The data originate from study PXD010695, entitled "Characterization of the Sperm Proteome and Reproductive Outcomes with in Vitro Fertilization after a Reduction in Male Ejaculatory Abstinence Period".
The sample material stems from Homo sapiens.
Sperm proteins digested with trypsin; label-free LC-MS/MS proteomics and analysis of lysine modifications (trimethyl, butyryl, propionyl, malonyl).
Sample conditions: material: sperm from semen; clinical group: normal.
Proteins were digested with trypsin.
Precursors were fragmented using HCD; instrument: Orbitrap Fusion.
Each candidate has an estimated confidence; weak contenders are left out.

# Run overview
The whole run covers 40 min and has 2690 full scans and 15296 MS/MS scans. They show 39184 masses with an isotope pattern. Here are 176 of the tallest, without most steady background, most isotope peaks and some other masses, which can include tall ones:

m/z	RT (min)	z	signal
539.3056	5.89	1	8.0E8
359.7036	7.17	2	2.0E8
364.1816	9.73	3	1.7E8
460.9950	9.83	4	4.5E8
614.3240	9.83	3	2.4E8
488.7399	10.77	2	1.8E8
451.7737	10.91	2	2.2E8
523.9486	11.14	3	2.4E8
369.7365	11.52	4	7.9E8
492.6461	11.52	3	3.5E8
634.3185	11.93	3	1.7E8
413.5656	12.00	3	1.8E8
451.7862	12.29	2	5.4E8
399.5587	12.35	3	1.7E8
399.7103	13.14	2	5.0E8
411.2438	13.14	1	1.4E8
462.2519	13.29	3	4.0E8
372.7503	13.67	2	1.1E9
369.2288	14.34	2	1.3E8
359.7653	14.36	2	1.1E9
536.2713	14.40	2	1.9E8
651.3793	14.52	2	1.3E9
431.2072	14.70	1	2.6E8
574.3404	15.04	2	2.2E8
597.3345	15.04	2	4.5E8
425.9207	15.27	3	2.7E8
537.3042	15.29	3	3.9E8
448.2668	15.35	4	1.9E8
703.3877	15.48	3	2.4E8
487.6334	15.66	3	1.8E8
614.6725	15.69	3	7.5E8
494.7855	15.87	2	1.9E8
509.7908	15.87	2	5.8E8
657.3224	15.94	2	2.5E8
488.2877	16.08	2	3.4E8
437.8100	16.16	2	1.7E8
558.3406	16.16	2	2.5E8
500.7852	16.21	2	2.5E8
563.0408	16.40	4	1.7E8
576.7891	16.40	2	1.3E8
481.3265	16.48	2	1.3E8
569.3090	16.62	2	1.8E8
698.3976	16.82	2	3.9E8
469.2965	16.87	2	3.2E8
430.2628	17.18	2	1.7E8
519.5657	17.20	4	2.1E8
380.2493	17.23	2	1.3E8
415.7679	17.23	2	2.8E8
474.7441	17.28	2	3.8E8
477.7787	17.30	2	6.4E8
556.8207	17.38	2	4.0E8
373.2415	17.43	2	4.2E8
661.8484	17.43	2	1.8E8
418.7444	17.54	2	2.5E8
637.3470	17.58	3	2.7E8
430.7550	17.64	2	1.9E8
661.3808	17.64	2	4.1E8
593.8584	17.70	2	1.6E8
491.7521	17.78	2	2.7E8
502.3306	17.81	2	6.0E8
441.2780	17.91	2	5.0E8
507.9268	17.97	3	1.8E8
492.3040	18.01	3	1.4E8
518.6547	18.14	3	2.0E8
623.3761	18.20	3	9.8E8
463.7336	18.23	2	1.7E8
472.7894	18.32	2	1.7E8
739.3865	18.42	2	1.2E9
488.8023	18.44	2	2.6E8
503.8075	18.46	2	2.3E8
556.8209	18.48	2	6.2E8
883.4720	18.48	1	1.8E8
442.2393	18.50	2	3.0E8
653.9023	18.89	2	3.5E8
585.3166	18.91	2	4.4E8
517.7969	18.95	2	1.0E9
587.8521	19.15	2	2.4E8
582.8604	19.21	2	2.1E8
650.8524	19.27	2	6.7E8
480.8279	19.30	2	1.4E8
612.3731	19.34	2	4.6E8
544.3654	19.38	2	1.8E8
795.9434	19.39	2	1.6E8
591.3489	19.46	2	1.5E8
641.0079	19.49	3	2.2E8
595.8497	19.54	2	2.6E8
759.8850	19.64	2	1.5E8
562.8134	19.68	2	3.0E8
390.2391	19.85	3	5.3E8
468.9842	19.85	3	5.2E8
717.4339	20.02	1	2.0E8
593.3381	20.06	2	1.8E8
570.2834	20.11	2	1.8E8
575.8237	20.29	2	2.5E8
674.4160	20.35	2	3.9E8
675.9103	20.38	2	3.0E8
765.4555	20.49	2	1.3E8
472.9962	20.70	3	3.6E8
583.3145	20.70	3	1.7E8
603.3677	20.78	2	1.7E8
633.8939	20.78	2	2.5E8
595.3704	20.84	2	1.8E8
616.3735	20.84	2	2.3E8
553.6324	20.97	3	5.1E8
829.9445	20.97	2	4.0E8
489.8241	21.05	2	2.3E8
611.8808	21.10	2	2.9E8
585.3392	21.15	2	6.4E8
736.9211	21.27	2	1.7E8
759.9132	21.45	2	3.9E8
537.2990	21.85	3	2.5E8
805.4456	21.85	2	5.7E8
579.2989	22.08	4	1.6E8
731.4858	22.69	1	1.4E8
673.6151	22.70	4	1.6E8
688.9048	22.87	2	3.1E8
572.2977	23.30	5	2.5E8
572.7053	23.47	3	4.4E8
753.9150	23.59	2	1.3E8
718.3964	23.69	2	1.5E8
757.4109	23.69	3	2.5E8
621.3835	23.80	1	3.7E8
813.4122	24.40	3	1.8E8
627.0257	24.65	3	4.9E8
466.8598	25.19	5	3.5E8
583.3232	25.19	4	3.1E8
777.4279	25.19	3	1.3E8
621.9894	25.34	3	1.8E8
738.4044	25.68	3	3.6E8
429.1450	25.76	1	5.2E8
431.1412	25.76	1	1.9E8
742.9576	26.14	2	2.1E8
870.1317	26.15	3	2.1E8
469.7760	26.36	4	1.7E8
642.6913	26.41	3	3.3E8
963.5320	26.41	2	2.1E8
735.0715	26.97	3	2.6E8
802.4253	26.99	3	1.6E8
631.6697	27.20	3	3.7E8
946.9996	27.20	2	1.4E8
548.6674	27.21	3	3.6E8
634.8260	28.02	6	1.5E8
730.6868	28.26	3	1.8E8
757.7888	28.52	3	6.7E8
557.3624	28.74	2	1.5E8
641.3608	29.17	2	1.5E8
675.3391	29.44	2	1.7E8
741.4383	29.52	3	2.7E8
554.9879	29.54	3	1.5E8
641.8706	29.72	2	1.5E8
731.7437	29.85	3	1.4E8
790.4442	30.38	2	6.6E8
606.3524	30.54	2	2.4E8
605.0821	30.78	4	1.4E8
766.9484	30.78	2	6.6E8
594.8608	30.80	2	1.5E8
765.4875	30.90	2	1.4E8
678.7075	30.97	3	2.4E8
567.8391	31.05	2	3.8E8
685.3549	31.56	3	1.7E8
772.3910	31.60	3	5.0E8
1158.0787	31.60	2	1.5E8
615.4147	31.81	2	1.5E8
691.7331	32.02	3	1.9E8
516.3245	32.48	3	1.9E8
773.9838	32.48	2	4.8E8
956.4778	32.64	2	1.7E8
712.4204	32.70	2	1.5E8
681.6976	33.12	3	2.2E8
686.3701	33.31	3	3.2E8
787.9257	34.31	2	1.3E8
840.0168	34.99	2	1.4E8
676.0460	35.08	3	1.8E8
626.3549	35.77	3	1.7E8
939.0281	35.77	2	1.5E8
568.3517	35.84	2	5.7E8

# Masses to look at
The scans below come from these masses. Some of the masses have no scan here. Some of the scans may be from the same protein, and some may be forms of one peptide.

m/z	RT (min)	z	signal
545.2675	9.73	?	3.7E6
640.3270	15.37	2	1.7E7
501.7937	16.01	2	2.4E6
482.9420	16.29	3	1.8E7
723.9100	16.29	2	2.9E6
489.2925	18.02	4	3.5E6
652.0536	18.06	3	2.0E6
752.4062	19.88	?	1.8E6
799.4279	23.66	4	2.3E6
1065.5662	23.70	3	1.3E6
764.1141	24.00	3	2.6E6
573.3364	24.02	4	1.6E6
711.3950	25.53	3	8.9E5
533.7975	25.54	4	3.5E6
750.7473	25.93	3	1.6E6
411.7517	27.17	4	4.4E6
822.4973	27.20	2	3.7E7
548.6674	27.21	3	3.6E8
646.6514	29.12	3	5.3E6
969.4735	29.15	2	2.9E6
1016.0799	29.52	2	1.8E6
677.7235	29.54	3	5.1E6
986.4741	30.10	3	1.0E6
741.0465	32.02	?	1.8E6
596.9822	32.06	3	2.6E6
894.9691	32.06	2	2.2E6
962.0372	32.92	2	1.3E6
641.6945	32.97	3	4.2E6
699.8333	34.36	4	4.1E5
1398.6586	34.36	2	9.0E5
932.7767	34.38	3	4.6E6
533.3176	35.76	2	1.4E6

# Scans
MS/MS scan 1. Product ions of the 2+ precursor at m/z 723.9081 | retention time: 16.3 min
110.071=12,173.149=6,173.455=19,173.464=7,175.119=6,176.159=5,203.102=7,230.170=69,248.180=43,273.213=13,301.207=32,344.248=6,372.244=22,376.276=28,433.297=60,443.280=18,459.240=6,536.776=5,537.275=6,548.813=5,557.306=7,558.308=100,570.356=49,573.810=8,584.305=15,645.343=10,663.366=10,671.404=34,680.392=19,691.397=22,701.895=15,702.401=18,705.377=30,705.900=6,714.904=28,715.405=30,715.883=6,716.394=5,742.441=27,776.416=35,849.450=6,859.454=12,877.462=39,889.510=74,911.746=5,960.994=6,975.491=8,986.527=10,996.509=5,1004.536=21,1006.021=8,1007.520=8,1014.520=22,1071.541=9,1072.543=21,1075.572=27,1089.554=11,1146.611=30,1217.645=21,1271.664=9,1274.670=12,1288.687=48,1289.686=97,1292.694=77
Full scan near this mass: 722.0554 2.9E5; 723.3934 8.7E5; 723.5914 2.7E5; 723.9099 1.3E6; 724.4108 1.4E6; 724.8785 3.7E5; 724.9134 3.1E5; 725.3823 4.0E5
Peak identities:
558.308,b4
889.510,y6
230.170,whole tag
433.297,y2
570.356,y3
877.462,b7
776.416,b6
671.404,y4
301.207,b1
705.377,b5
1146.611,y9
715.405,p-H2O²⁺ iso1
376.276,y1
714.904,p-H2O²⁺
742.441,y5
1075.572,y8
1014.520,b8
372.244,b2
1004.536,y7
443.280,b3
273.213,a1
859.454,b7-H2O
110.071,imm H
986.527,y7-H2O
1071.541,b9
573.810,y9²⁺
344.248,a2
996.509,b8-H2O
Matches:
1. (+229.16)-AAADFATHGK(+229.16) (99%)
Source protein: [F-actin]-monooxygenase MICAL1 (MICAL1, Q8TDZ2)

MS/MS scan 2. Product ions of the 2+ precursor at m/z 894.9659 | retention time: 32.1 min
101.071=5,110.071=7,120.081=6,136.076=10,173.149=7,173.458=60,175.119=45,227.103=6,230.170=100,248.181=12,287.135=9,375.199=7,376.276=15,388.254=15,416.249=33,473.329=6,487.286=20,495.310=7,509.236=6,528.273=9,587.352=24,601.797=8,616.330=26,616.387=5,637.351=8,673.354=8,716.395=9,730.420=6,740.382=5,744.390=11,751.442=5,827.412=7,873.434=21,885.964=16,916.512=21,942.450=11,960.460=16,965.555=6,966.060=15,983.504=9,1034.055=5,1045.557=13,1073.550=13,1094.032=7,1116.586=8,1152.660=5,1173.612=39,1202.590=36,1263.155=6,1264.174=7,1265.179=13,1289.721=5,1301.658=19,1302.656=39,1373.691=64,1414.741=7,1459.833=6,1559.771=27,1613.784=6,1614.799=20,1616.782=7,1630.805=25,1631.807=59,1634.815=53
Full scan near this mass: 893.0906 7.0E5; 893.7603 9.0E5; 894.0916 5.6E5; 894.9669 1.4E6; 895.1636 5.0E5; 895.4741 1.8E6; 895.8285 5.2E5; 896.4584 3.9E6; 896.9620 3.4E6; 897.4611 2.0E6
Peak identities:
230.170,whole tag
1373.691,y13
175.119,y1
1173.612,y11
1302.656,y12
1202.590,b9
416.249,b1
616.330,b3
587.352,y5
873.434,b6
916.512,y8
487.286,b2
1301.658,b10
960.460,b7
885.964,p-H2O²⁺
388.254,a1
1045.557,y9
1073.550,b8
744.390,b5
942.450,b7-H2O
716.395,y6
287.135,y2-NH3
673.354,b4
1116.586,y10
375.199,y3
1414.741,b11
Matches:
1. (+229.16)-WAEGAESLEVLAER (99%)
Source protein: [F-actin]-monooxygenase MICAL1 (MICAL1, Q8TDZ2)

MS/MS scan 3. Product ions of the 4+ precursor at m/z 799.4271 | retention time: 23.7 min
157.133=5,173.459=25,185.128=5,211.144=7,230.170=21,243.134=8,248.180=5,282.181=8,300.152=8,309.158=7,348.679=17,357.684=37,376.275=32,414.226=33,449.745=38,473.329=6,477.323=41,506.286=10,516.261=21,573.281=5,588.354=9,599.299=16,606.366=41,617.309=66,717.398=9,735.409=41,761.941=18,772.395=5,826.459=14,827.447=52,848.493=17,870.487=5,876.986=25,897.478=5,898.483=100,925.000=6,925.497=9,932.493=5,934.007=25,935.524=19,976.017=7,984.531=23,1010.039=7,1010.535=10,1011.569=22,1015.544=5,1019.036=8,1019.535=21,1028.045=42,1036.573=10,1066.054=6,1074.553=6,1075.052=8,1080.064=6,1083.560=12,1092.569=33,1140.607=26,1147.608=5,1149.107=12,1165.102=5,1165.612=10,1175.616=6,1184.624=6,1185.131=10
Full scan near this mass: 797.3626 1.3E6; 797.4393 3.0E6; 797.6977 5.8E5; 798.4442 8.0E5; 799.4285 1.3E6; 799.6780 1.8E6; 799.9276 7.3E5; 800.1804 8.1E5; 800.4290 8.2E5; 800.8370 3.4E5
Peak identities:
898.483,b7
617.309,b4
827.447,b6
1028.045,y14²⁺
477.323,y2
735.409,y4
606.366,y3
1092.569,y15²⁺
376.275,y1
1140.607,b9
934.007,y12²⁺
876.986,y11²⁺
984.531,y13²⁺
1011.569,b8
230.170,whole tag
516.261,b3
935.524,y6
761.941,y9²⁺
848.493,y5
599.299,b4-H2O
826.459,y10²⁺
1149.107,y16²⁺
1083.560,y15-H2O²⁺
1165.612,y8
1036.573,y7
1185.131,y17²⁺ iso1
717.398,y4-H2O
588.354,y3-H2O
925.497,y12-NH3²⁺
1019.036,y14-H2O²⁺
243.134,internal-LE
282.181,internal-PLA
976.017,y13-NH3²⁺
211.144,internal-PL
1080.064,b16²⁺
925.000,y12-H2O²⁺
1184.624,y17²⁺
1175.616,y17-H2O²⁺
1015.544,b15²⁺
870.487,a7
1165.102,b18-H2O²⁺
157.133,internal-LA-CO
185.128,internal-LA
1147.608,y8-H2O
Matches:
1. (+229.16)-GNDTPLALESTNTEK(+229.16)ETSLEETK(+229.16) (99%)
Source protein: E3 ubiquitin-protein ligase HUWE1 (HUWE1, Q7Z6Z7)

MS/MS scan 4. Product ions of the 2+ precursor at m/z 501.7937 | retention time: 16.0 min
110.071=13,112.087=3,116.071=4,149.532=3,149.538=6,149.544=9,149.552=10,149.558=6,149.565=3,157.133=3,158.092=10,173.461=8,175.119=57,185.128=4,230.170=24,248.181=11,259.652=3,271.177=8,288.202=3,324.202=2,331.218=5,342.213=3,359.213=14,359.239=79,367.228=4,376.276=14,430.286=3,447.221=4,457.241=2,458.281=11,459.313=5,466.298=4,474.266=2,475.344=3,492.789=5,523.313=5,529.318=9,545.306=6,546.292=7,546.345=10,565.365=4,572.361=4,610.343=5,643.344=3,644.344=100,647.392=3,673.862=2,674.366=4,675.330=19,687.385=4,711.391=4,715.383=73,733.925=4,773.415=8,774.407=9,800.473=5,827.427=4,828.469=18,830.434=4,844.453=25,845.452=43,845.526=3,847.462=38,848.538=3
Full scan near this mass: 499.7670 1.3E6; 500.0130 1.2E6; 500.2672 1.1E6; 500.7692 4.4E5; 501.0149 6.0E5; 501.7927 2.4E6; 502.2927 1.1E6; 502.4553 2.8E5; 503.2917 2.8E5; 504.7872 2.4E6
Peak identities:
644.344,b4
359.239,y3
715.383,b5
175.119,y1
230.170,whole tag
828.469,b6
359.213,b1
458.281,b2
158.092,y1-NH3
529.318,b3
271.177,y2-NH3
545.306,y5
492.789,p-H2O²⁺
800.473,a6
331.218,a1
687.385,a5
185.128,internal-AI
288.202,y2
112.087,imm R-NH3
342.213,y3-NH3
157.133,internal-AI-CO
430.286,a2
457.241,y4-NH3
474.266,y4
Matches:
1. (+229.16)-EVADAIR (99%)
Source protein: 45 kDa calcium-binding protein (SDF4, Q9BRK5)

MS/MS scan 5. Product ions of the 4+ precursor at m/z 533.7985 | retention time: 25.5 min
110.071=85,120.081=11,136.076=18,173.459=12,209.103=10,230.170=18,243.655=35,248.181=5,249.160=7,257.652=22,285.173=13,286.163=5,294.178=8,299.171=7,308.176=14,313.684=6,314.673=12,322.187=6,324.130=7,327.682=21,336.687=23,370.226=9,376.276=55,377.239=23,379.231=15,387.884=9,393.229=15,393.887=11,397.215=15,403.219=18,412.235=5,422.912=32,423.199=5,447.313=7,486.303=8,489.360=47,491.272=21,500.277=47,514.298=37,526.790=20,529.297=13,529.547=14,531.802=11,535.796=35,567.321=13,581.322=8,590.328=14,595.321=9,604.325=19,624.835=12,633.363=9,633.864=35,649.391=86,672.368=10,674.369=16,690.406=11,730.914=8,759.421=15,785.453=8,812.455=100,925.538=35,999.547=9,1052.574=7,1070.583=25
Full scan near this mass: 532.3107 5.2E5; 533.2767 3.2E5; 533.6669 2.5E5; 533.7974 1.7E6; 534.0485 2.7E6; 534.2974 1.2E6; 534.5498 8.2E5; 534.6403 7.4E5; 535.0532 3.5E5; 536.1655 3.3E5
Peak identities:
812.455,y4
649.391,y3
110.071,imm H
376.276,y1
489.360,y2
500.277,b7²⁺
514.298,b2
925.538,y5
535.796,b8²⁺
1070.583,b8
336.687,b4²⁺
377.239,b1
257.652,b2²⁺
491.272,b7-H2O²⁺
327.682,b4-H2O²⁺
526.790,b8-H2O²⁺
604.325,b9²⁺
136.076,imm Y
403.219,b9³⁺
230.170,whole tag
674.369,y9²⁺
759.421,y11²⁺
393.229,b5²⁺
308.176,b3²⁺
529.547,p-NH3⁴⁺
529.297,p-H2O⁴⁺
567.321,y7²⁺
624.835,y8²⁺
120.081,imm F
531.802,y6²⁺
672.368,b4
209.103,internal-AH
999.547,b7
595.321,b9-H2O²⁺
486.303,a2
785.453,b5
730.914,y10²⁺
324.130,internal-DAH
299.171,b3-H2O²⁺
1052.574,b8-H2O
322.187,internal-AHL
423.199,internal-VDAH
Matches:
1. (+229.16)-FHTGLVDAHLYC(+57.02)LK(+229.16) (99%)
Source protein: Translation initiation factor eIF2B subunit gamma (EIF2B3, Q9NR50)

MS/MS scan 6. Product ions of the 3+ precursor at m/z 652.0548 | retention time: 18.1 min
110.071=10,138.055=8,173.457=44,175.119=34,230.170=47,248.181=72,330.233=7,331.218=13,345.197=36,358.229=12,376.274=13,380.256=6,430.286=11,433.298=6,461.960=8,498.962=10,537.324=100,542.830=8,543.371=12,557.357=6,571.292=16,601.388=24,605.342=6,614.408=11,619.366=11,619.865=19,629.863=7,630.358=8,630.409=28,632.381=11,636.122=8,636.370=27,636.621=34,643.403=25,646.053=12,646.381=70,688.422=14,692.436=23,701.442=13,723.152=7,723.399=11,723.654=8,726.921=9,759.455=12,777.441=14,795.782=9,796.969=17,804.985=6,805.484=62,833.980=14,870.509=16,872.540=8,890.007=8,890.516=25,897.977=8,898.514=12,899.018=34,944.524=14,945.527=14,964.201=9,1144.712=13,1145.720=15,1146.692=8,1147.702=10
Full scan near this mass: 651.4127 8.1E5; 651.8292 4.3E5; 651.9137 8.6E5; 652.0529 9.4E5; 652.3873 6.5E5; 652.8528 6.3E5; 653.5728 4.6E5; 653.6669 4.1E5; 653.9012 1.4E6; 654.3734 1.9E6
Peak identities:
537.324,y12³⁺
646.381,p-NH3³⁺
805.484,y12²⁺
230.170,whole tag
345.197,b1
175.119,y1
890.516,b12²⁺
692.436,y10²⁺
796.969,y12-NH3²⁺
870.509,y8
571.292,b3
833.980,b11²⁺
777.441,b10²⁺
646.053,p-H2O³⁺
542.830,b5²⁺
461.960,y10³⁺
Matches:
1. (+229.16)-DPEK(+229.16)RPTAAELLR (95%)
Source protein: Serine/threonine-protein kinase OSR1 (OXSR1, O95747)

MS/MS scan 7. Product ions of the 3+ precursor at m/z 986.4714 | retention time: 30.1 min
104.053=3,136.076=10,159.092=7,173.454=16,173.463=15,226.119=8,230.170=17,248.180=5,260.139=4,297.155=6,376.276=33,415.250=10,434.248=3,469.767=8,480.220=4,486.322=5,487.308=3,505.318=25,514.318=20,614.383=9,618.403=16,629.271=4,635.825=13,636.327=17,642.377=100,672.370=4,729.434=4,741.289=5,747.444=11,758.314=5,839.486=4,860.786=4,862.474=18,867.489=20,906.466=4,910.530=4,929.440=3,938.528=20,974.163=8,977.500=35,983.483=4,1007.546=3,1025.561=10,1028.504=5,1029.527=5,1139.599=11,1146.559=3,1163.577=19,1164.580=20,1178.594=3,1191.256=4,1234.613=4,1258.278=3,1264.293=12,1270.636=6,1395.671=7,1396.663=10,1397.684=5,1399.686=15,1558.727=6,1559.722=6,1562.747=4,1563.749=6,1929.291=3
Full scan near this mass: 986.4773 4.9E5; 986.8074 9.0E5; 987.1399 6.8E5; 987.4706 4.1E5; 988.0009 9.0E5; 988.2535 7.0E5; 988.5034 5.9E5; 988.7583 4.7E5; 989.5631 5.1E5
Peak identities:
642.377,b4
977.500,y6
376.276,y1
505.318,y2
867.489,b6
938.528,b7
1164.580,y7 iso1
514.318,b3
1163.577,y7
862.474,y5
230.170,whole tag
618.403,y3
1399.686,b11
747.444,y4
1139.599,b9
415.250,b2
1025.561,b8
1396.663,y9 iso1
136.076,imm Y
614.383,a4
226.119,internal-QP
1395.671,y9
159.092,imm W
297.155,internal-PQA
1559.722,y10 iso1
1270.636,b10
1563.749,b12 iso1
1558.727,y10
486.322,a3
910.530,a7
1562.747,b12
729.434,y4-H2O
629.271,internal-PQASNM
1146.559,y7-NH3
104.053,imm M
1007.546,b8-H2O
487.308,y2-H2O
Matches:
1. (+229.16)-GQVQPQASNMEYMTWDDELEK(+229.16) (99%)
Source protein: Cysteine-rich secretory protein LCCL domain-containing 2 (CRISPLD2, Q9H0B8)

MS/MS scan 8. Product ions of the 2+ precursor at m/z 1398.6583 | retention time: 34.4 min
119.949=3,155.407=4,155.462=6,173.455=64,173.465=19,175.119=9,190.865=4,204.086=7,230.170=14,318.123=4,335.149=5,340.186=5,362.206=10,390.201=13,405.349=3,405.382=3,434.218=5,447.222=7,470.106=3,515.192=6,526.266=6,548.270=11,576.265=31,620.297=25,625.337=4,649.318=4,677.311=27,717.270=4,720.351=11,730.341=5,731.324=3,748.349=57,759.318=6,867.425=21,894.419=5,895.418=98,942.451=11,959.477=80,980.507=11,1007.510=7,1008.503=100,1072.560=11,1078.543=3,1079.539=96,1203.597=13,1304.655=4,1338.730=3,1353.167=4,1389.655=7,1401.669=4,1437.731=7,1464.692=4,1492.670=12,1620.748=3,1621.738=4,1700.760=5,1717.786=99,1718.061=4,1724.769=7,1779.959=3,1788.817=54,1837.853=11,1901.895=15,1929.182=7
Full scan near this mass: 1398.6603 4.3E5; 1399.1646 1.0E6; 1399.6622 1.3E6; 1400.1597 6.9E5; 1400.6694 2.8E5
Peak identities:
1008.503,b7
1717.786,y13
895.418,b6
1079.539,b8
959.477,y7
748.349,b5
1788.817,y14
576.265,b3
677.311,b4
620.297,y4
867.425,a6
1901.895,y15
230.170,whole tag
1203.597,y9
390.201,b1
1492.670,y11
1072.560,y8
980.507,a7
1837.853,b14
548.270,a3
720.351,a5
942.451,y7-NH3
362.206,a1
175.119,y1
1724.769,b13
1389.655,p-H2O²⁺
447.222,b2
515.192,internal-PQC(+57.02)E
526.266,internal-PIEW
759.318,internal-PQC(+57.02)EMI
335.149,y2
434.218,y3
340.186,internal-PIE
730.341,b5-H2O
1700.760,y13-NH3
1304.655,b10
625.337,internal-PIEWV
649.318,a4
318.123,y2-NH3
1464.692,b11
731.324,y5-H2O
Matches:
1. (+229.16)-C(+57.02)GETAFIAPQC(+57.02)EMIPIEWVC(+57.02)R (99%)
Source protein: Bifunctional phosphoribosylaminoimidazole carboxylase/phosphoribosylaminoimidazole succinocarboxamide synthetase (PAICS, P22234)

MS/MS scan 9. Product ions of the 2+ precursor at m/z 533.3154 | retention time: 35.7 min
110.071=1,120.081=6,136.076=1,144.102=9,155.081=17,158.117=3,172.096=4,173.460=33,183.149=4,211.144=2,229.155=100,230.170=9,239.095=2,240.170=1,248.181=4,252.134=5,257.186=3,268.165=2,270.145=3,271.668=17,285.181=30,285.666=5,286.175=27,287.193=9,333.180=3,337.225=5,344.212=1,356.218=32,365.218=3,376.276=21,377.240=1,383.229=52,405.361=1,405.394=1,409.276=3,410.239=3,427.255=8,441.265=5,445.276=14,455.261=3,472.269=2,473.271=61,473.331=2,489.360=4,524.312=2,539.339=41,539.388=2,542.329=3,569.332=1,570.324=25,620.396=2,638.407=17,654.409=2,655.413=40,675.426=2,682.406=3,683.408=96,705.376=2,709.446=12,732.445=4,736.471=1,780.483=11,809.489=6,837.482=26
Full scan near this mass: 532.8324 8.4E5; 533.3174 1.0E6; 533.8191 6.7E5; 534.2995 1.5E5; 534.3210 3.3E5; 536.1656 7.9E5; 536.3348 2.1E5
Peak identities:
229.155,y2
683.408,b4
473.271,b2
383.229,y4
655.413,a4
286.175,y3
837.482,b6
570.324,b3
155.081,internal-PG
445.276,a2
230.170,whole tag
287.193,b1
809.489,a6
252.134,internal-PGP
365.218,y4-H2O
542.329,a3
455.261,b2-H2O
211.144,y2-H2O
524.312,p-H2O²⁺
268.165,y3-H2O
Matches:
1. (+229.16)-GWPLPGPL (90%)
Source protein: Lipase maturation factor 1 (LMF1, Q96S06)

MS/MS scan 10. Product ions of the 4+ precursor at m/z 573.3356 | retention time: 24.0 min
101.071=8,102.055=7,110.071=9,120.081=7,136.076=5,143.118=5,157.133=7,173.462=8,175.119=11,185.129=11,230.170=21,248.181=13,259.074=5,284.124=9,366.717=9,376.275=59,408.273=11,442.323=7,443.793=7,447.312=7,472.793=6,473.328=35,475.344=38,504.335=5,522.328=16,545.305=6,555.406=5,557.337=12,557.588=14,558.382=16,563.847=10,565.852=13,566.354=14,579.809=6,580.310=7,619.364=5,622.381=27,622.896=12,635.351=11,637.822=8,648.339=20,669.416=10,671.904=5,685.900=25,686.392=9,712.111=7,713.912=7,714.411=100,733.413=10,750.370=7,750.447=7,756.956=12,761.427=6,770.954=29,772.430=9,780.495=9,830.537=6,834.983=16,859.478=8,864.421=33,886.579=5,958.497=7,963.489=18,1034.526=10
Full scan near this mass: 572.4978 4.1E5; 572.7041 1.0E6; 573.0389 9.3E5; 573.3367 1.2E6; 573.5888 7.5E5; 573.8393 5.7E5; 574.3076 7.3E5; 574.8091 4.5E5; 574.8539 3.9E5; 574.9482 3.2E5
Peak identities:
714.411,b9²⁺
376.275,y1
475.344,y2
770.954,b10²⁺
622.381,y3
685.900,b8²⁺
230.170,whole tag
558.382,y3-CH4SO
834.983,b11²⁺
522.328,b5²⁺
557.588,p-CH4SO⁴⁺ iso1
557.337,p-CH4SO⁴⁺
408.273,b3²⁺
733.413,y4-NH3
563.847,b6-H2O²⁺
284.124,internal-PEG
101.071,imm Q
102.055,imm E
472.793,b4²⁺
Matches:
1. (+229.16)-DLK(+229.16)EVTPEGLQM(+15.99)VK(+229.16) (99%)
Source protein: Bifunctional phosphoribosylaminoimidazole carboxylase/phosphoribosylaminoimidazole succinocarboxamide synthetase (PAICS, P22234)

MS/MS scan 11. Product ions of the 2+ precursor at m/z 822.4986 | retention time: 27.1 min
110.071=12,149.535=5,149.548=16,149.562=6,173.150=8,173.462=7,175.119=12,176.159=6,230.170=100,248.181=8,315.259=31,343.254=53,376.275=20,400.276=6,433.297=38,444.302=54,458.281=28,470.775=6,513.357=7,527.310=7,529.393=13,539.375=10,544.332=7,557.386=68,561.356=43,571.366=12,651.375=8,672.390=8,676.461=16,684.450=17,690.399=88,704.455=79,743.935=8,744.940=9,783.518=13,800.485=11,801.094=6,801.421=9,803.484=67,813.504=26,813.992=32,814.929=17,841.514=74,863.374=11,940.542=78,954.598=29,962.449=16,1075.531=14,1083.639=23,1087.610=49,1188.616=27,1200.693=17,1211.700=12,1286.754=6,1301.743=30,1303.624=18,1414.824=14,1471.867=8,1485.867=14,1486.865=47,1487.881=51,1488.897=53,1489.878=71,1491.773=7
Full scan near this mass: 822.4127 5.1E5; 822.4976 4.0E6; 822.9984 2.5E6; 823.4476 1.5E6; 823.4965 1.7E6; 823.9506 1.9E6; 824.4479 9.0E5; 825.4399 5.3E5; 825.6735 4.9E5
Peak identities:
230.170,whole tag
690.399,y4
704.455,b4
940.542,y6
841.514,b5
557.386,b3
803.484,y5
444.302,b2
343.254,b1
1087.610,y7
561.356,y3
433.297,y2
813.992,p-NH3²⁺
315.259,a1
1301.743,y9
954.598,b6
1083.639,b7
376.275,y1
1200.693,y8
676.461,a4
529.393,a3
110.071,imm H
1211.700,b8
539.375,b3-H2O
672.390,y4-H2O
651.375,y9²⁺
544.332,y3-NH3
470.775,y6²⁺
Matches:
1. (+229.16)-LTLFHIEQGK(+229.16) (99%)
Source protein: Isoaspartyl peptidase/L-asparaginase (ASRGL1, Q7L266)
Probably co-isolated: (+229.16)-IDILVNNGGMSQR (2+), giving y1 175.119, b2 458.281, b3 571.366, b4 684.450, b5 783.518, y8 863.374, y9 962.449, y10 1075.531, y11 1188.616

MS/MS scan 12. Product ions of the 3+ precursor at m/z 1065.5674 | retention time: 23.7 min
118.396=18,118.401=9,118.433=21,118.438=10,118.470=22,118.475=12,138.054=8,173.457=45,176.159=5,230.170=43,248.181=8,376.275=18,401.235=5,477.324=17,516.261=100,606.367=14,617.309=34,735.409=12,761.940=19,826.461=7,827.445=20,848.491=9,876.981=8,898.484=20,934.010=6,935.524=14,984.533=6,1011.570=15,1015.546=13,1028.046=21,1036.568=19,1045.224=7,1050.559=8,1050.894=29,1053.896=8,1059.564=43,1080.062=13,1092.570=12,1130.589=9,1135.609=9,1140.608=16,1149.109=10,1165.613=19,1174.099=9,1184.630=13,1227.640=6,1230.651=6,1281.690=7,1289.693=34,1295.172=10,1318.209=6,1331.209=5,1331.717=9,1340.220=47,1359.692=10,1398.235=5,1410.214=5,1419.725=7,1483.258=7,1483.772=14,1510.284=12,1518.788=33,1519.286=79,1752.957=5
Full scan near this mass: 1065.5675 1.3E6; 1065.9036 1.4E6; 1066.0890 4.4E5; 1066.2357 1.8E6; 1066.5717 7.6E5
The same neutral mass as scan 3, at another charge and at about the same time. Shared peaks include scan 3's y10²⁺, y11²⁺, y12²⁺, y13²⁺, y14²⁺, y15²⁺, y16²⁺ and y17²⁺.
Peak identities:
516.261,b3
1340.220,y20²⁺
230.170,whole tag
1059.564,p-H2O³⁺
617.309,b4
1289.693,y19²⁺
1028.046,y14²⁺
898.484,b7
827.445,b6
1165.613,y8
761.940,y9²⁺
1036.568,y7
376.275,y1
477.324,y2
1140.608,b9
1011.570,b8
606.367,y3
935.524,y6
1080.062,b16²⁺
1184.630,y17²⁺
1015.546,b15²⁺
735.409,y4
1092.570,y15²⁺
1359.692,b21²⁺
1295.172,b20²⁺
1149.109,y16²⁺
1331.717,y20-NH3²⁺
848.491,y5
1130.589,b17²⁺
1174.099,b18²⁺
876.981,y11²⁺
826.461,y10²⁺
934.010,y12²⁺
1227.640,b10
984.533,y13²⁺
1230.651,b19²⁺
401.235,b2
1410.214,b22²⁺
1331.209,y20-H2O²⁺
1752.957,y11
Matches:
1. (+229.16)-GNDTPLALESTNTEK(+229.16)ETSLEETK(+229.16) (99%)
Source protein: E3 ubiquitin-protein ligase HUWE1 (HUWE1, Q7Z6Z7)

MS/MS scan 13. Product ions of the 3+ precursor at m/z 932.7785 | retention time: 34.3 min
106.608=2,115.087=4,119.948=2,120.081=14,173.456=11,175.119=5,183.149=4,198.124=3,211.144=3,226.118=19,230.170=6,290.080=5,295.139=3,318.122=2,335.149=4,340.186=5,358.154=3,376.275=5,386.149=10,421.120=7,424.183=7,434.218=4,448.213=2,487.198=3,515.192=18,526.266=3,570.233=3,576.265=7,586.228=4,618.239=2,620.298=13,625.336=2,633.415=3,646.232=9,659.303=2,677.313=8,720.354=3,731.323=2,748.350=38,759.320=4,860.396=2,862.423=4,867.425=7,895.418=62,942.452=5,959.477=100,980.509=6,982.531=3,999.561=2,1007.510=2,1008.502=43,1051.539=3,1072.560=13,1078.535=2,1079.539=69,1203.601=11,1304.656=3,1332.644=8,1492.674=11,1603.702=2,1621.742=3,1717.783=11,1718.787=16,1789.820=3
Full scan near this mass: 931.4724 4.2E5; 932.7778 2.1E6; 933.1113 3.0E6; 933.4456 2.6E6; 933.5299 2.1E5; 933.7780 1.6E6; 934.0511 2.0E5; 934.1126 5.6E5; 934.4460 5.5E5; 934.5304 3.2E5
Same neutral mass as scan 8, at another charge and at about the same time. Recurring here: scan 8's y2, y3, y4, y7, y8, y9, y11 and y13.
Peak identities:
959.477,y7
1079.539,b8
895.418,b6
1008.502,b7
748.350,b5
226.118,internal-PQ
515.192,internal-PQC(+57.02)E
1718.787,y13 iso1
120.081,imm F
1072.560,y8
620.298,y4
1203.601,y9
1717.783,y13
1492.674,y11
386.149,internal-PQC(+57.02)
646.232,internal-PQC(+57.02)EM
677.313,b4
1332.644,y10
867.425,a6
421.120,internal-C(+57.02)EM
576.265,b3
230.170,whole tag
980.509,a7
340.186,internal-PIE
290.080,internal-C(+57.02)E
942.452,y7-NH3
175.119,y1
759.320,internal-PQC(+57.02)EMI
335.149,y2
183.149,internal-IP-CO
862.423,y6
434.218,y3
720.354,a5
198.124,internal-PQ-CO
526.266,internal-PIEW
1304.656,b10
211.144,internal-IP
1051.539,a8
731.323,y5-H2O
1603.702,y12-NH3
659.303,b4-H2O
318.122,y2-NH3
625.336,internal-PIEWV
Matches:
1. (+229.16)-C(+57.02)GETAFIAPQC(+57.02)EMIPIEWVC(+57.02)R (99%)
Source protein: Bifunctional phosphoribosylaminoimidazole carboxylase/phosphoribosylaminoimidazole succinocarboxamide synthetase (PAICS, P22234)

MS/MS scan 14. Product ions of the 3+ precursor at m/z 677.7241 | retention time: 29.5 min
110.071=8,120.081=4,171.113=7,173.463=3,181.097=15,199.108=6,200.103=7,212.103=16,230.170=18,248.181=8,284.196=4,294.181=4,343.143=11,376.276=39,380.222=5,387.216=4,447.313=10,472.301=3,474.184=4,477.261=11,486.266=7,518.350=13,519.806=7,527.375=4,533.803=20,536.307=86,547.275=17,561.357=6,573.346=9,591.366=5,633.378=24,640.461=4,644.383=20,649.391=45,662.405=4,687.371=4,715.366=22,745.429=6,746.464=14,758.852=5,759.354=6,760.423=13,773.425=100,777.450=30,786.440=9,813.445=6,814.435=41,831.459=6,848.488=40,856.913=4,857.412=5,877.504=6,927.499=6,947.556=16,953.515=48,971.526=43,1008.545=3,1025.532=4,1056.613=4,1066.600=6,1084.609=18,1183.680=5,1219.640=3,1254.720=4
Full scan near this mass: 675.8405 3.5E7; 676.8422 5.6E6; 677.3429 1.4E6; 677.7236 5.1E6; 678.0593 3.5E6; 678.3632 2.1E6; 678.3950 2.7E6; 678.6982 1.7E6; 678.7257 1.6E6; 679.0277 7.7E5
Peak identities:
773.425,b5
536.307,y2
953.515,b7-H2O
649.391,y3
971.526,b7
848.488,y5
376.276,y1
777.450,y4
644.383,b4
1084.609,b8
230.170,whole tag
947.556,y6
181.097,internal-PT-H2O
760.423,y4-NH3
573.346,b3
171.113,internal-VA
200.103,internal-AQ
199.108,internal-PT
1066.600,b8-H2O
745.429,a5
831.459,y5-NH3
1183.680,b9
1254.720,b10
1056.613,a8
284.196,internal-IVA
472.301,b2
Matches:
1. (+229.16)-ELTAEPTIVAQLC(+57.02)K(+229.16) (99%)
Source protein: Thiamine-triphosphatase (THTPA, Q9BU02)

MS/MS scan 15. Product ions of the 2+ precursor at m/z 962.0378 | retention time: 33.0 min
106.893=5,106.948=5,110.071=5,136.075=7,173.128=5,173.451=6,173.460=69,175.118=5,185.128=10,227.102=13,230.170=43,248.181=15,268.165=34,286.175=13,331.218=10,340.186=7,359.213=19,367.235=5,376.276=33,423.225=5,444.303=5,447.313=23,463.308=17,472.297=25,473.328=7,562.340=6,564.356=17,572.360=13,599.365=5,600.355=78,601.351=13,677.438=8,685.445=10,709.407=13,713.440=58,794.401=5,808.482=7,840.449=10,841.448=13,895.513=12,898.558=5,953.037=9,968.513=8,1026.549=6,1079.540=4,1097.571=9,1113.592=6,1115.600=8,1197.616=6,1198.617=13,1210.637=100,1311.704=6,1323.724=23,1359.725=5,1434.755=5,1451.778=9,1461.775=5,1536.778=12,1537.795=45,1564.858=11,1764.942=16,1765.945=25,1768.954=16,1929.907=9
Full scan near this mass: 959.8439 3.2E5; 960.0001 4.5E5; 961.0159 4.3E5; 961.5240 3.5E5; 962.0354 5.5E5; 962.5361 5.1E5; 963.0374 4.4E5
Peak identities:
1210.637,y9
600.355,b3
713.440,b4
230.170,whole tag
376.276,y1
472.297,b2
1323.724,y10
359.213,b1
564.356,y3
463.308,y2
572.360,a3
895.513,y6
1564.858,y12
331.218,a1
685.445,a4
1451.778,y11
953.037,p-H2O²⁺
677.438,y4
1115.600,b8
808.482,y5
1026.549,y7
1113.592,y8
1359.725,b10
1434.755,y11-NH3
444.303,a2
Matches:
1. (+229.16)-ELQLPSMSMLTSK(+229.16) (99%)
Source protein: E3 ubiquitin-protein ligase HUWE1 (HUWE1, Q7Z6Z7)

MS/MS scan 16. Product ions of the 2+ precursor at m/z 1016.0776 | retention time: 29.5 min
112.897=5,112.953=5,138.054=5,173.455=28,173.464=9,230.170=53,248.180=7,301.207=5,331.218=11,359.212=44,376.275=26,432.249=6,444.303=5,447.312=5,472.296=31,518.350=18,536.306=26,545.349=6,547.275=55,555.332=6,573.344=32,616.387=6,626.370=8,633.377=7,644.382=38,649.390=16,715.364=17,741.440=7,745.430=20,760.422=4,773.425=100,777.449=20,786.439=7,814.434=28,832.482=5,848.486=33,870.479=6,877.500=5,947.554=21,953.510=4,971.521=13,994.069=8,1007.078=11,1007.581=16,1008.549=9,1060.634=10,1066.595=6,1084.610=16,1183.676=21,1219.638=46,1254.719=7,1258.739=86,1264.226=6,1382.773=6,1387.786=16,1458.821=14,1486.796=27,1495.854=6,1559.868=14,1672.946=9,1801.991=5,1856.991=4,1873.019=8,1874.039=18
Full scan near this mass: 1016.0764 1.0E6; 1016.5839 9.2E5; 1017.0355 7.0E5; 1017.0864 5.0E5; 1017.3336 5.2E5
Same neutral mass as scan 14, at another charge and at about the same time. Recurring here: scan 14's b9, b10, y1, y2, y3, y4, y5 and y6.
Peak identities:
773.425,b5
1258.739,y9
230.170,whole tag
359.212,b1
644.382,b4
848.486,y5
573.344,b3
472.296,b2
536.306,y2
376.275,y1
947.554,y6
1183.676,b9
745.430,a5
777.449,y4
1084.610,b8
1007.581,p-H2O²⁺ iso1
649.390,y3
1387.786,y10
1458.821,y11
1559.868,y12
971.521,b7
1007.078,p-H2O²⁺
331.218,a1
1060.634,y7
1672.946,y13
626.370,b4-H2O
1254.719,b10
870.479,b6
1382.773,b11
555.332,b3-H2O
616.387,a4
1495.854,b12
545.349,a3
1066.595,b8-H2O
444.303,a2
760.422,y4-NH3
953.510,b7-H2O
Matches:
1. (+229.16)-ELTAEPTIVAQLC(+57.02)K(+229.16) (99%)
Source protein: Thiamine-triphosphatase (THTPA, Q9BU02)

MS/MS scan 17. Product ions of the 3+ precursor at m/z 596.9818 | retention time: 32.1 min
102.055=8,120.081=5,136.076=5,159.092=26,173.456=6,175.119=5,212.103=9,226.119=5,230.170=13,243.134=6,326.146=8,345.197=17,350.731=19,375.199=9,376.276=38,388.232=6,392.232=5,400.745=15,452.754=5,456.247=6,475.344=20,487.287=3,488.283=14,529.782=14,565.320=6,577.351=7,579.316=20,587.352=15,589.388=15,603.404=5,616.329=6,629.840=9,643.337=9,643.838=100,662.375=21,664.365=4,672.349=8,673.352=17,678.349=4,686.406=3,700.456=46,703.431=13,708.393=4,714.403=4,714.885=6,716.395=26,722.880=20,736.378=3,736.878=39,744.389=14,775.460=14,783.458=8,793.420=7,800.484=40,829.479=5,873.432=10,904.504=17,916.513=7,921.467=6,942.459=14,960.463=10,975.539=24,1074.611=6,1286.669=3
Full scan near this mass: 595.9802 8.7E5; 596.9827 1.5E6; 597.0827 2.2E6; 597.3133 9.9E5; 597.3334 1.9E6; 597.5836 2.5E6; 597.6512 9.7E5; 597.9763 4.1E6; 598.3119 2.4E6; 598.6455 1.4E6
Same neutral mass as scan 2, at another charge and at about the same time. The peaks in common include scan 2's b5, b6, b7, y1, y3, y5, y6 and y8.
Peak identities:
159.092,imm W
716.395,y6
673.352,b4
587.352,y5
942.459,b7-H2O
744.389,b5
488.283,y4
230.170,whole tag
873.432,b6
960.463,b7
375.199,y3
102.055,imm E
916.513,y8
616.329,b3
175.119,y1
829.479,y7
678.349,y13-H2O²⁺
487.287,b2
Matches:
1. (+229.16)-WAEGAESLEVLAER (99%)
Source protein: [F-actin]-monooxygenase MICAL1 (MICAL1, Q8TDZ2)

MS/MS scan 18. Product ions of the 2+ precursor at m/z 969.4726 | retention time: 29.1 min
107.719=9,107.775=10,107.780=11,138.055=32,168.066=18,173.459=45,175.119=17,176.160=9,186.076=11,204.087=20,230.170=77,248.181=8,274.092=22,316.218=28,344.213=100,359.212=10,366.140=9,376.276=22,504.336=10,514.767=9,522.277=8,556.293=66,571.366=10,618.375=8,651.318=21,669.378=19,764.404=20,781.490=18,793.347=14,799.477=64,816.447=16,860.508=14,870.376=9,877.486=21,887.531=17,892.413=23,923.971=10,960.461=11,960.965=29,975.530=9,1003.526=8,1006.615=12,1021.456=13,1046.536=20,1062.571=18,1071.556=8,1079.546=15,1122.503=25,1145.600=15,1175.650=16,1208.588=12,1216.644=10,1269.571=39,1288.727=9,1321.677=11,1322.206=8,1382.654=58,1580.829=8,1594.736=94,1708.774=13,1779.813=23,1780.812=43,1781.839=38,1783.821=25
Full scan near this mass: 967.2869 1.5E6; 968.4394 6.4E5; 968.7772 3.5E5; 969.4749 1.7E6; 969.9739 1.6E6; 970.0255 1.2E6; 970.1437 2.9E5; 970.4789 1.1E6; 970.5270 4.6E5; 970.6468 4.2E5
Peak identities:
344.213,b1
1594.736,y13
230.170,whole tag
556.293,b3
1382.654,y11
1269.571,y10
960.965,p-NH3²⁺
316.218,a1
1122.503,y9
892.413,y7
1046.536,b7
669.378,b4
175.119,y1
816.447,b5
1145.600,b8
793.347,y6
1021.456,y8
960.461,p-H2O²⁺
1216.644,b9
Matches:
1. (+229.16)-NPDIFTEVANC(+57.02)C(+57.02)IR (99%)
Source protein: E3 ubiquitin-protein ligase HUWE1 (HUWE1, Q7Z6Z7)
Probably co-isolated: (+229.16)-EYELLSDELNQK(+229.16) (2+), giving y1 376.276, y2 504.336, b2 522.277, y3 618.375, b3 651.318, b4 764.404, y5 860.508, b5 877.486, y6 975.530, b7 1079.546, y8 1175.650, b8 1208.588, y9 1288.727, b9 1321.677, y11 1580.829

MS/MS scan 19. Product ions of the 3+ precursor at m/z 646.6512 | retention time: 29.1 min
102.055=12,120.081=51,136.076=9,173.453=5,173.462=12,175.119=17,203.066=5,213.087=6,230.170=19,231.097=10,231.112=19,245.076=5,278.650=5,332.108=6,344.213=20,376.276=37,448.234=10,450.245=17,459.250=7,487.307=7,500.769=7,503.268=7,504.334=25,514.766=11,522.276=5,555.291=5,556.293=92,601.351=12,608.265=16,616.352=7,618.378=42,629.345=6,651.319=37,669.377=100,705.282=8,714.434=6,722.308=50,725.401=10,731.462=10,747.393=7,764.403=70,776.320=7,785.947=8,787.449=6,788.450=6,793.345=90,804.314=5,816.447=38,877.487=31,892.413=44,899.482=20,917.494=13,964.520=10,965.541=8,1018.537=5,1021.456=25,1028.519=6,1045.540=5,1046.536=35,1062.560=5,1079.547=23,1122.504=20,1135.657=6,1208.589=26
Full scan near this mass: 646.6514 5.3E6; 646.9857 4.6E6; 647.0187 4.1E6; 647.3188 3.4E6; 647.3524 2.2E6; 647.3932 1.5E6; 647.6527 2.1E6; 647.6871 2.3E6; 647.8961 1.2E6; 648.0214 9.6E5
Same neutral mass as scan 18, at another charge and at about the same time. Shared peaks include scan 18's b4, b5, b7, y1, y6, y7, y8 and y9.
Peak identities:
669.377,b4
556.293,b3
793.345,y6
120.081,imm F
722.308,y5
892.413,y7
816.447,b5
1046.536,b7
1021.456,y8
344.213,b1
899.482,b6-H2O
1122.504,y9
230.170,whole tag
175.119,y1
608.265,y4
917.494,b6
102.055,imm E
231.097,internal-TE
448.234,y3
705.282,y5-NH3
776.320,y6-NH3
213.087,internal-PD
788.450,a5
1028.519,b7-H2O
1018.537,a7
Matches:
1. (+229.16)-NPDIFTEVANC(+57.02)C(+57.02)IR (99%)
Source protein: E3 ubiquitin-protein ligase HUWE1 (HUWE1, Q7Z6Z7)
Probably co-isolated: (+229.16)-EYELLSDELNQK(+229.16) (3+), giving y1 376.276, y2 504.334, b2 522.276, y3 618.378, b3 651.319, y4 731.462, b4 764.403, b5 877.487, b6 964.520, y7 1062.560, b7 1079.547, b8 1208.589

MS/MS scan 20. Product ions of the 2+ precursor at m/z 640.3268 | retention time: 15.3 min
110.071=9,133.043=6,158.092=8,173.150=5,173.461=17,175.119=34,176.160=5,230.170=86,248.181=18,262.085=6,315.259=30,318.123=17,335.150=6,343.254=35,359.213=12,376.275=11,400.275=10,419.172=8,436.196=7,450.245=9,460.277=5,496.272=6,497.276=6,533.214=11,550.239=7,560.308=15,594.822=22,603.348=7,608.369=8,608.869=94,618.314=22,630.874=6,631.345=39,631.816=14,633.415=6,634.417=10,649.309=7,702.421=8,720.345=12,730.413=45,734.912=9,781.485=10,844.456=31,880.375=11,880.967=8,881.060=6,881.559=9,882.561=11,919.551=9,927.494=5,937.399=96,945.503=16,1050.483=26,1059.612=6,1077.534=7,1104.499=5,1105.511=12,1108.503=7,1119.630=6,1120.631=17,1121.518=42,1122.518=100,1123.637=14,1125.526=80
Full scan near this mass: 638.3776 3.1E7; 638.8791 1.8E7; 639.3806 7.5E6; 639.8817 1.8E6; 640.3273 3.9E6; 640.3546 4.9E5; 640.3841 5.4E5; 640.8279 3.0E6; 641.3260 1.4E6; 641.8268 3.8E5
Peak identities:
937.399,y8
230.170,whole tag
730.413,b5
631.345,b4
343.254,b1
175.119,y1
844.456,b6
315.259,a1
318.123,y2-NH3
945.503,b7
560.308,b3
631.816,p-NH3²⁺
720.345,y6
533.214,y4-NH3
880.375,y7
400.275,b2
158.092,y1-NH3
419.172,y3-NH3
702.421,a5
649.309,y5
603.348,a4
550.239,y4
436.196,y3
335.150,y2
133.043,imm C(cam)
927.494,b7-H2O
Matches:
1. (+229.16)-IGC(+57.02)AVNTC(+57.02)R (99%)
Source protein: Cysteine-rich secretory protein LCCL domain-containing 2 (CRISPLD2, Q9H0B8)

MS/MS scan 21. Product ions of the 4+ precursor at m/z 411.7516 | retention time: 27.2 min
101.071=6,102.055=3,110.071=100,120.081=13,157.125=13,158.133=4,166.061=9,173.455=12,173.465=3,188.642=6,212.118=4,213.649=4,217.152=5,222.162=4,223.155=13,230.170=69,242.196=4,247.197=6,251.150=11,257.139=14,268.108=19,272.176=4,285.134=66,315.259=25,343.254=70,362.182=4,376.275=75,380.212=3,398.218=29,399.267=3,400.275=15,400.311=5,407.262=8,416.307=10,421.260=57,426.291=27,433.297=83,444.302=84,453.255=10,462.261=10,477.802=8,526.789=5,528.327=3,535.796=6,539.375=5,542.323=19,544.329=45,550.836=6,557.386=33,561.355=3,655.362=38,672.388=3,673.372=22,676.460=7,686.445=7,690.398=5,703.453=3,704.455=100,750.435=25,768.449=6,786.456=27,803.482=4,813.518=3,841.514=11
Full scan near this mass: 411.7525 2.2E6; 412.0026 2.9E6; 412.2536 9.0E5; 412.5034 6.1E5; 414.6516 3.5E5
The same neutral mass as scan 11, in a different charge state and at about the same time. Shared peaks include scan 11's b3, b4, b5, y1, y2, y3, y4 and y5.
Peak identities:
110.071,imm H
704.455,b4
444.302,b2
433.297,y2
376.275,y1
343.254,b1
230.170,whole tag
285.134,internal-FH
421.260,b5²⁺
544.329,y3-NH3
557.386,b3
398.218,internal-LFH
426.291,b2-H2O
786.456,y5-NH3
315.259,a1
673.372,y4-NH3
542.323,b7²⁺
257.139,internal-FH-CO
120.081,imm F
223.155,internal-HI-CO
251.150,internal-HI
841.514,b5
462.261,y6-NH3²⁺
416.307,a2
477.802,b6²⁺
686.445,b4-H2O
676.460,a4
101.071,imm Q
535.796,y7-NH3²⁺
188.642,y1²⁺
217.152,y2²⁺
690.398,y4
539.375,b3-H2O
803.482,y5
813.518,a5
561.355,y3
102.055,imm E
672.388,y4-H2O
Matches:
1. (+229.16)-LTLFHIEQGK(+229.16) (99%)
Source protein: Isoaspartyl peptidase/L-asparaginase (ASRGL1, Q7L266)

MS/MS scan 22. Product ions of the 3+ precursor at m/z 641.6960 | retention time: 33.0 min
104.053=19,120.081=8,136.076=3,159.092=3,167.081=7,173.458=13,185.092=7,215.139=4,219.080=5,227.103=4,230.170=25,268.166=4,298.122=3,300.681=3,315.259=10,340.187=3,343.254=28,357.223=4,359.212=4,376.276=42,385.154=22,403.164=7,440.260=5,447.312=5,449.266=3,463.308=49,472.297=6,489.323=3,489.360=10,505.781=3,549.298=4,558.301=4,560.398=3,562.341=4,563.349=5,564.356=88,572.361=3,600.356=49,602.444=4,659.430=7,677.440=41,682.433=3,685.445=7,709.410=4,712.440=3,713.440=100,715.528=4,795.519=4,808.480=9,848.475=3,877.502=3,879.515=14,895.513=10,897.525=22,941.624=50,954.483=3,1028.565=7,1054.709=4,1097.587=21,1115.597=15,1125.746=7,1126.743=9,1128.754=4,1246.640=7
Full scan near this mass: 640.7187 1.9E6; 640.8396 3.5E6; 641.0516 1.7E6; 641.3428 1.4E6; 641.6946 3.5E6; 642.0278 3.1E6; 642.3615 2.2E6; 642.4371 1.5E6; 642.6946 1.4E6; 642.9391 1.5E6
Same neutral mass as scan 15, in a different charge state and at about the same time. Shared peaks include scan 15's b4, b8, y1, y2, y3, y4, y5 and y6.
Peak identities:
713.440,b4
564.356,y3
600.356,b3
463.308,y2
376.276,y1
677.440,y4
230.170,whole tag
897.525,b6
1097.587,b8-H2O
104.053,imm M
1115.597,b8
879.515,b6-H2O
895.513,y6
808.480,y5
685.445,a4
1028.565,b7
185.092,internal-PS
403.164,internal-PSMS
659.430,y4-H2O
1246.640,b9
167.081,internal-PS-H2O
472.297,b2
219.080,internal-SM
359.212,b1
215.139,internal-LT
877.502,y6-H2O
572.361,a3
Matches:
1. (+229.16)-ELQLPSMSMLTSK(+229.16) (99%)
Source protein: E3 ubiquitin-protein ligase HUWE1 (HUWE1, Q7Z6Z7)

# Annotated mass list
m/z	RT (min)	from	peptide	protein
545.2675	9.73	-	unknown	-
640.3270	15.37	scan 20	(+229.16)-IGC(+57.02)AVNTC(+57.02)R	CRISPLD2
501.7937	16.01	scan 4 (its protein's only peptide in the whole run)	(+229.16)-EVADAIR	SDF4 (rests on one peptide)
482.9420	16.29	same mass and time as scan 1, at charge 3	(+229.16)-AAADFATHGK(+229.16)	MICAL1
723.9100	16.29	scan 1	(+229.16)-AAADFATHGK(+229.16)	MICAL1
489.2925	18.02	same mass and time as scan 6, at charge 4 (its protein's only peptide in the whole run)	(+229.16)-DPEK(+229.16)RPTAAELLR	OXSR1 (rests on one peptide)
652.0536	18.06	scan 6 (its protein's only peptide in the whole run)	(+229.16)-DPEK(+229.16)RPTAAELLR	OXSR1 (rests on one peptide)
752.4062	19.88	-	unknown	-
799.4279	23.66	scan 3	(+229.16)-GNDTPLALESTNTEK(+229.16)ETSLEETK(+229.16)	HUWE1
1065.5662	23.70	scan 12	(+229.16)-GNDTPLALESTNTEK(+229.16)ETSLEETK(+229.16)	HUWE1
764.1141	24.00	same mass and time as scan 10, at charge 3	(+229.16)-DLK(+229.16)EVTPEGLQM(+15.99)VK(+229.16)	PAICS
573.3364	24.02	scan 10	(+229.16)-DLK(+229.16)EVTPEGLQM(+15.99)VK(+229.16)	PAICS
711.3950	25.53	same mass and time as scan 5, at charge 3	(+229.16)-FHTGLVDAHLYC(+57.02)LK(+229.16)	EIF2B3
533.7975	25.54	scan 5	(+229.16)-FHTGLVDAHLYC(+57.02)LK(+229.16)	EIF2B3
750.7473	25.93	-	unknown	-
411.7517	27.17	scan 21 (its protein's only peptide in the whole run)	(+229.16)-LTLFHIEQGK(+229.16)	ASRGL1 (rests on one peptide)
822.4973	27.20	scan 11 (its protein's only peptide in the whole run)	(+229.16)-LTLFHIEQGK(+229.16)	ASRGL1 (rests on one peptide)
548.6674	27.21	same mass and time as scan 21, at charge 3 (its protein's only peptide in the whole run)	(+229.16)-LTLFHIEQGK(+229.16)	ASRGL1 (rests on one peptide)
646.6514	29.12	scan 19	(+229.16)-NPDIFTEVANC(+57.02)C(+57.02)IR	HUWE1
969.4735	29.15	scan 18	(+229.16)-NPDIFTEVANC(+57.02)C(+57.02)IR	HUWE1
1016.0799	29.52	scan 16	(+229.16)-ELTAEPTIVAQLC(+57.02)K(+229.16)	THTPA
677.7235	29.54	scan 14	(+229.16)-ELTAEPTIVAQLC(+57.02)K(+229.16)	THTPA
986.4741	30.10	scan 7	(+229.16)-GQVQPQASNMEYMTWDDELEK(+229.16)	CRISPLD2
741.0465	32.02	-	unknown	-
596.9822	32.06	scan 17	(+229.16)-WAEGAESLEVLAER	MICAL1
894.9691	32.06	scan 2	(+229.16)-WAEGAESLEVLAER	MICAL1
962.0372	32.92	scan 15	(+229.16)-ELQLPSMSMLTSK(+229.16)	HUWE1
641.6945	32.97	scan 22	(+229.16)-ELQLPSMSMLTSK(+229.16)	HUWE1
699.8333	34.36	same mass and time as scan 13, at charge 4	(+229.16)-C(+57.02)GETAFIAPQC(+57.02)EMIPIEWVC(+57.02)R	PAICS
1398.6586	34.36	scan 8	(+229.16)-C(+57.02)GETAFIAPQC(+57.02)EMIPIEWVC(+57.02)R	PAICS
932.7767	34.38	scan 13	(+229.16)-C(+57.02)GETAFIAPQC(+57.02)EMIPIEWVC(+57.02)R	PAICS
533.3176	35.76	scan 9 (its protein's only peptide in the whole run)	(+229.16)-GWPLPGPL	LMF1 (rests on one peptide)

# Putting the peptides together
- Scans 1, 2 and 17: 2 peptides of [F-actin]-monooxygenase MICAL1 (MICAL1, Q8TDZ2). These scans cover residues 336-345 and 423-436 of its 1067 residues.
- Scans 3, 12, 15, 18, 19 and 22: 3 peptides of E3 ubiquitin-protein ligase HUWE1 (HUWE1, Q7Z6Z7). These scans cover residues 1719-1741, 1881-1894 and 3704-3716 of its 4374 residues.
- Scans 7 and 20: 2 peptides of Cysteine-rich secretory protein LCCL domain-containing 2 (CRISPLD2, Q9H0B8). These scans cover residues 68-88 and 173-181 of its 497 residues.
- Scans 8, 10 and 13: 2 peptides of Bifunctional phosphoribosylaminoimidazole carboxylase/phosphoribosylaminoimidazole succinocarboxamide synthetase (PAICS, P22234). These scans cover residues 81-101 and 233-246 of its 425 residues.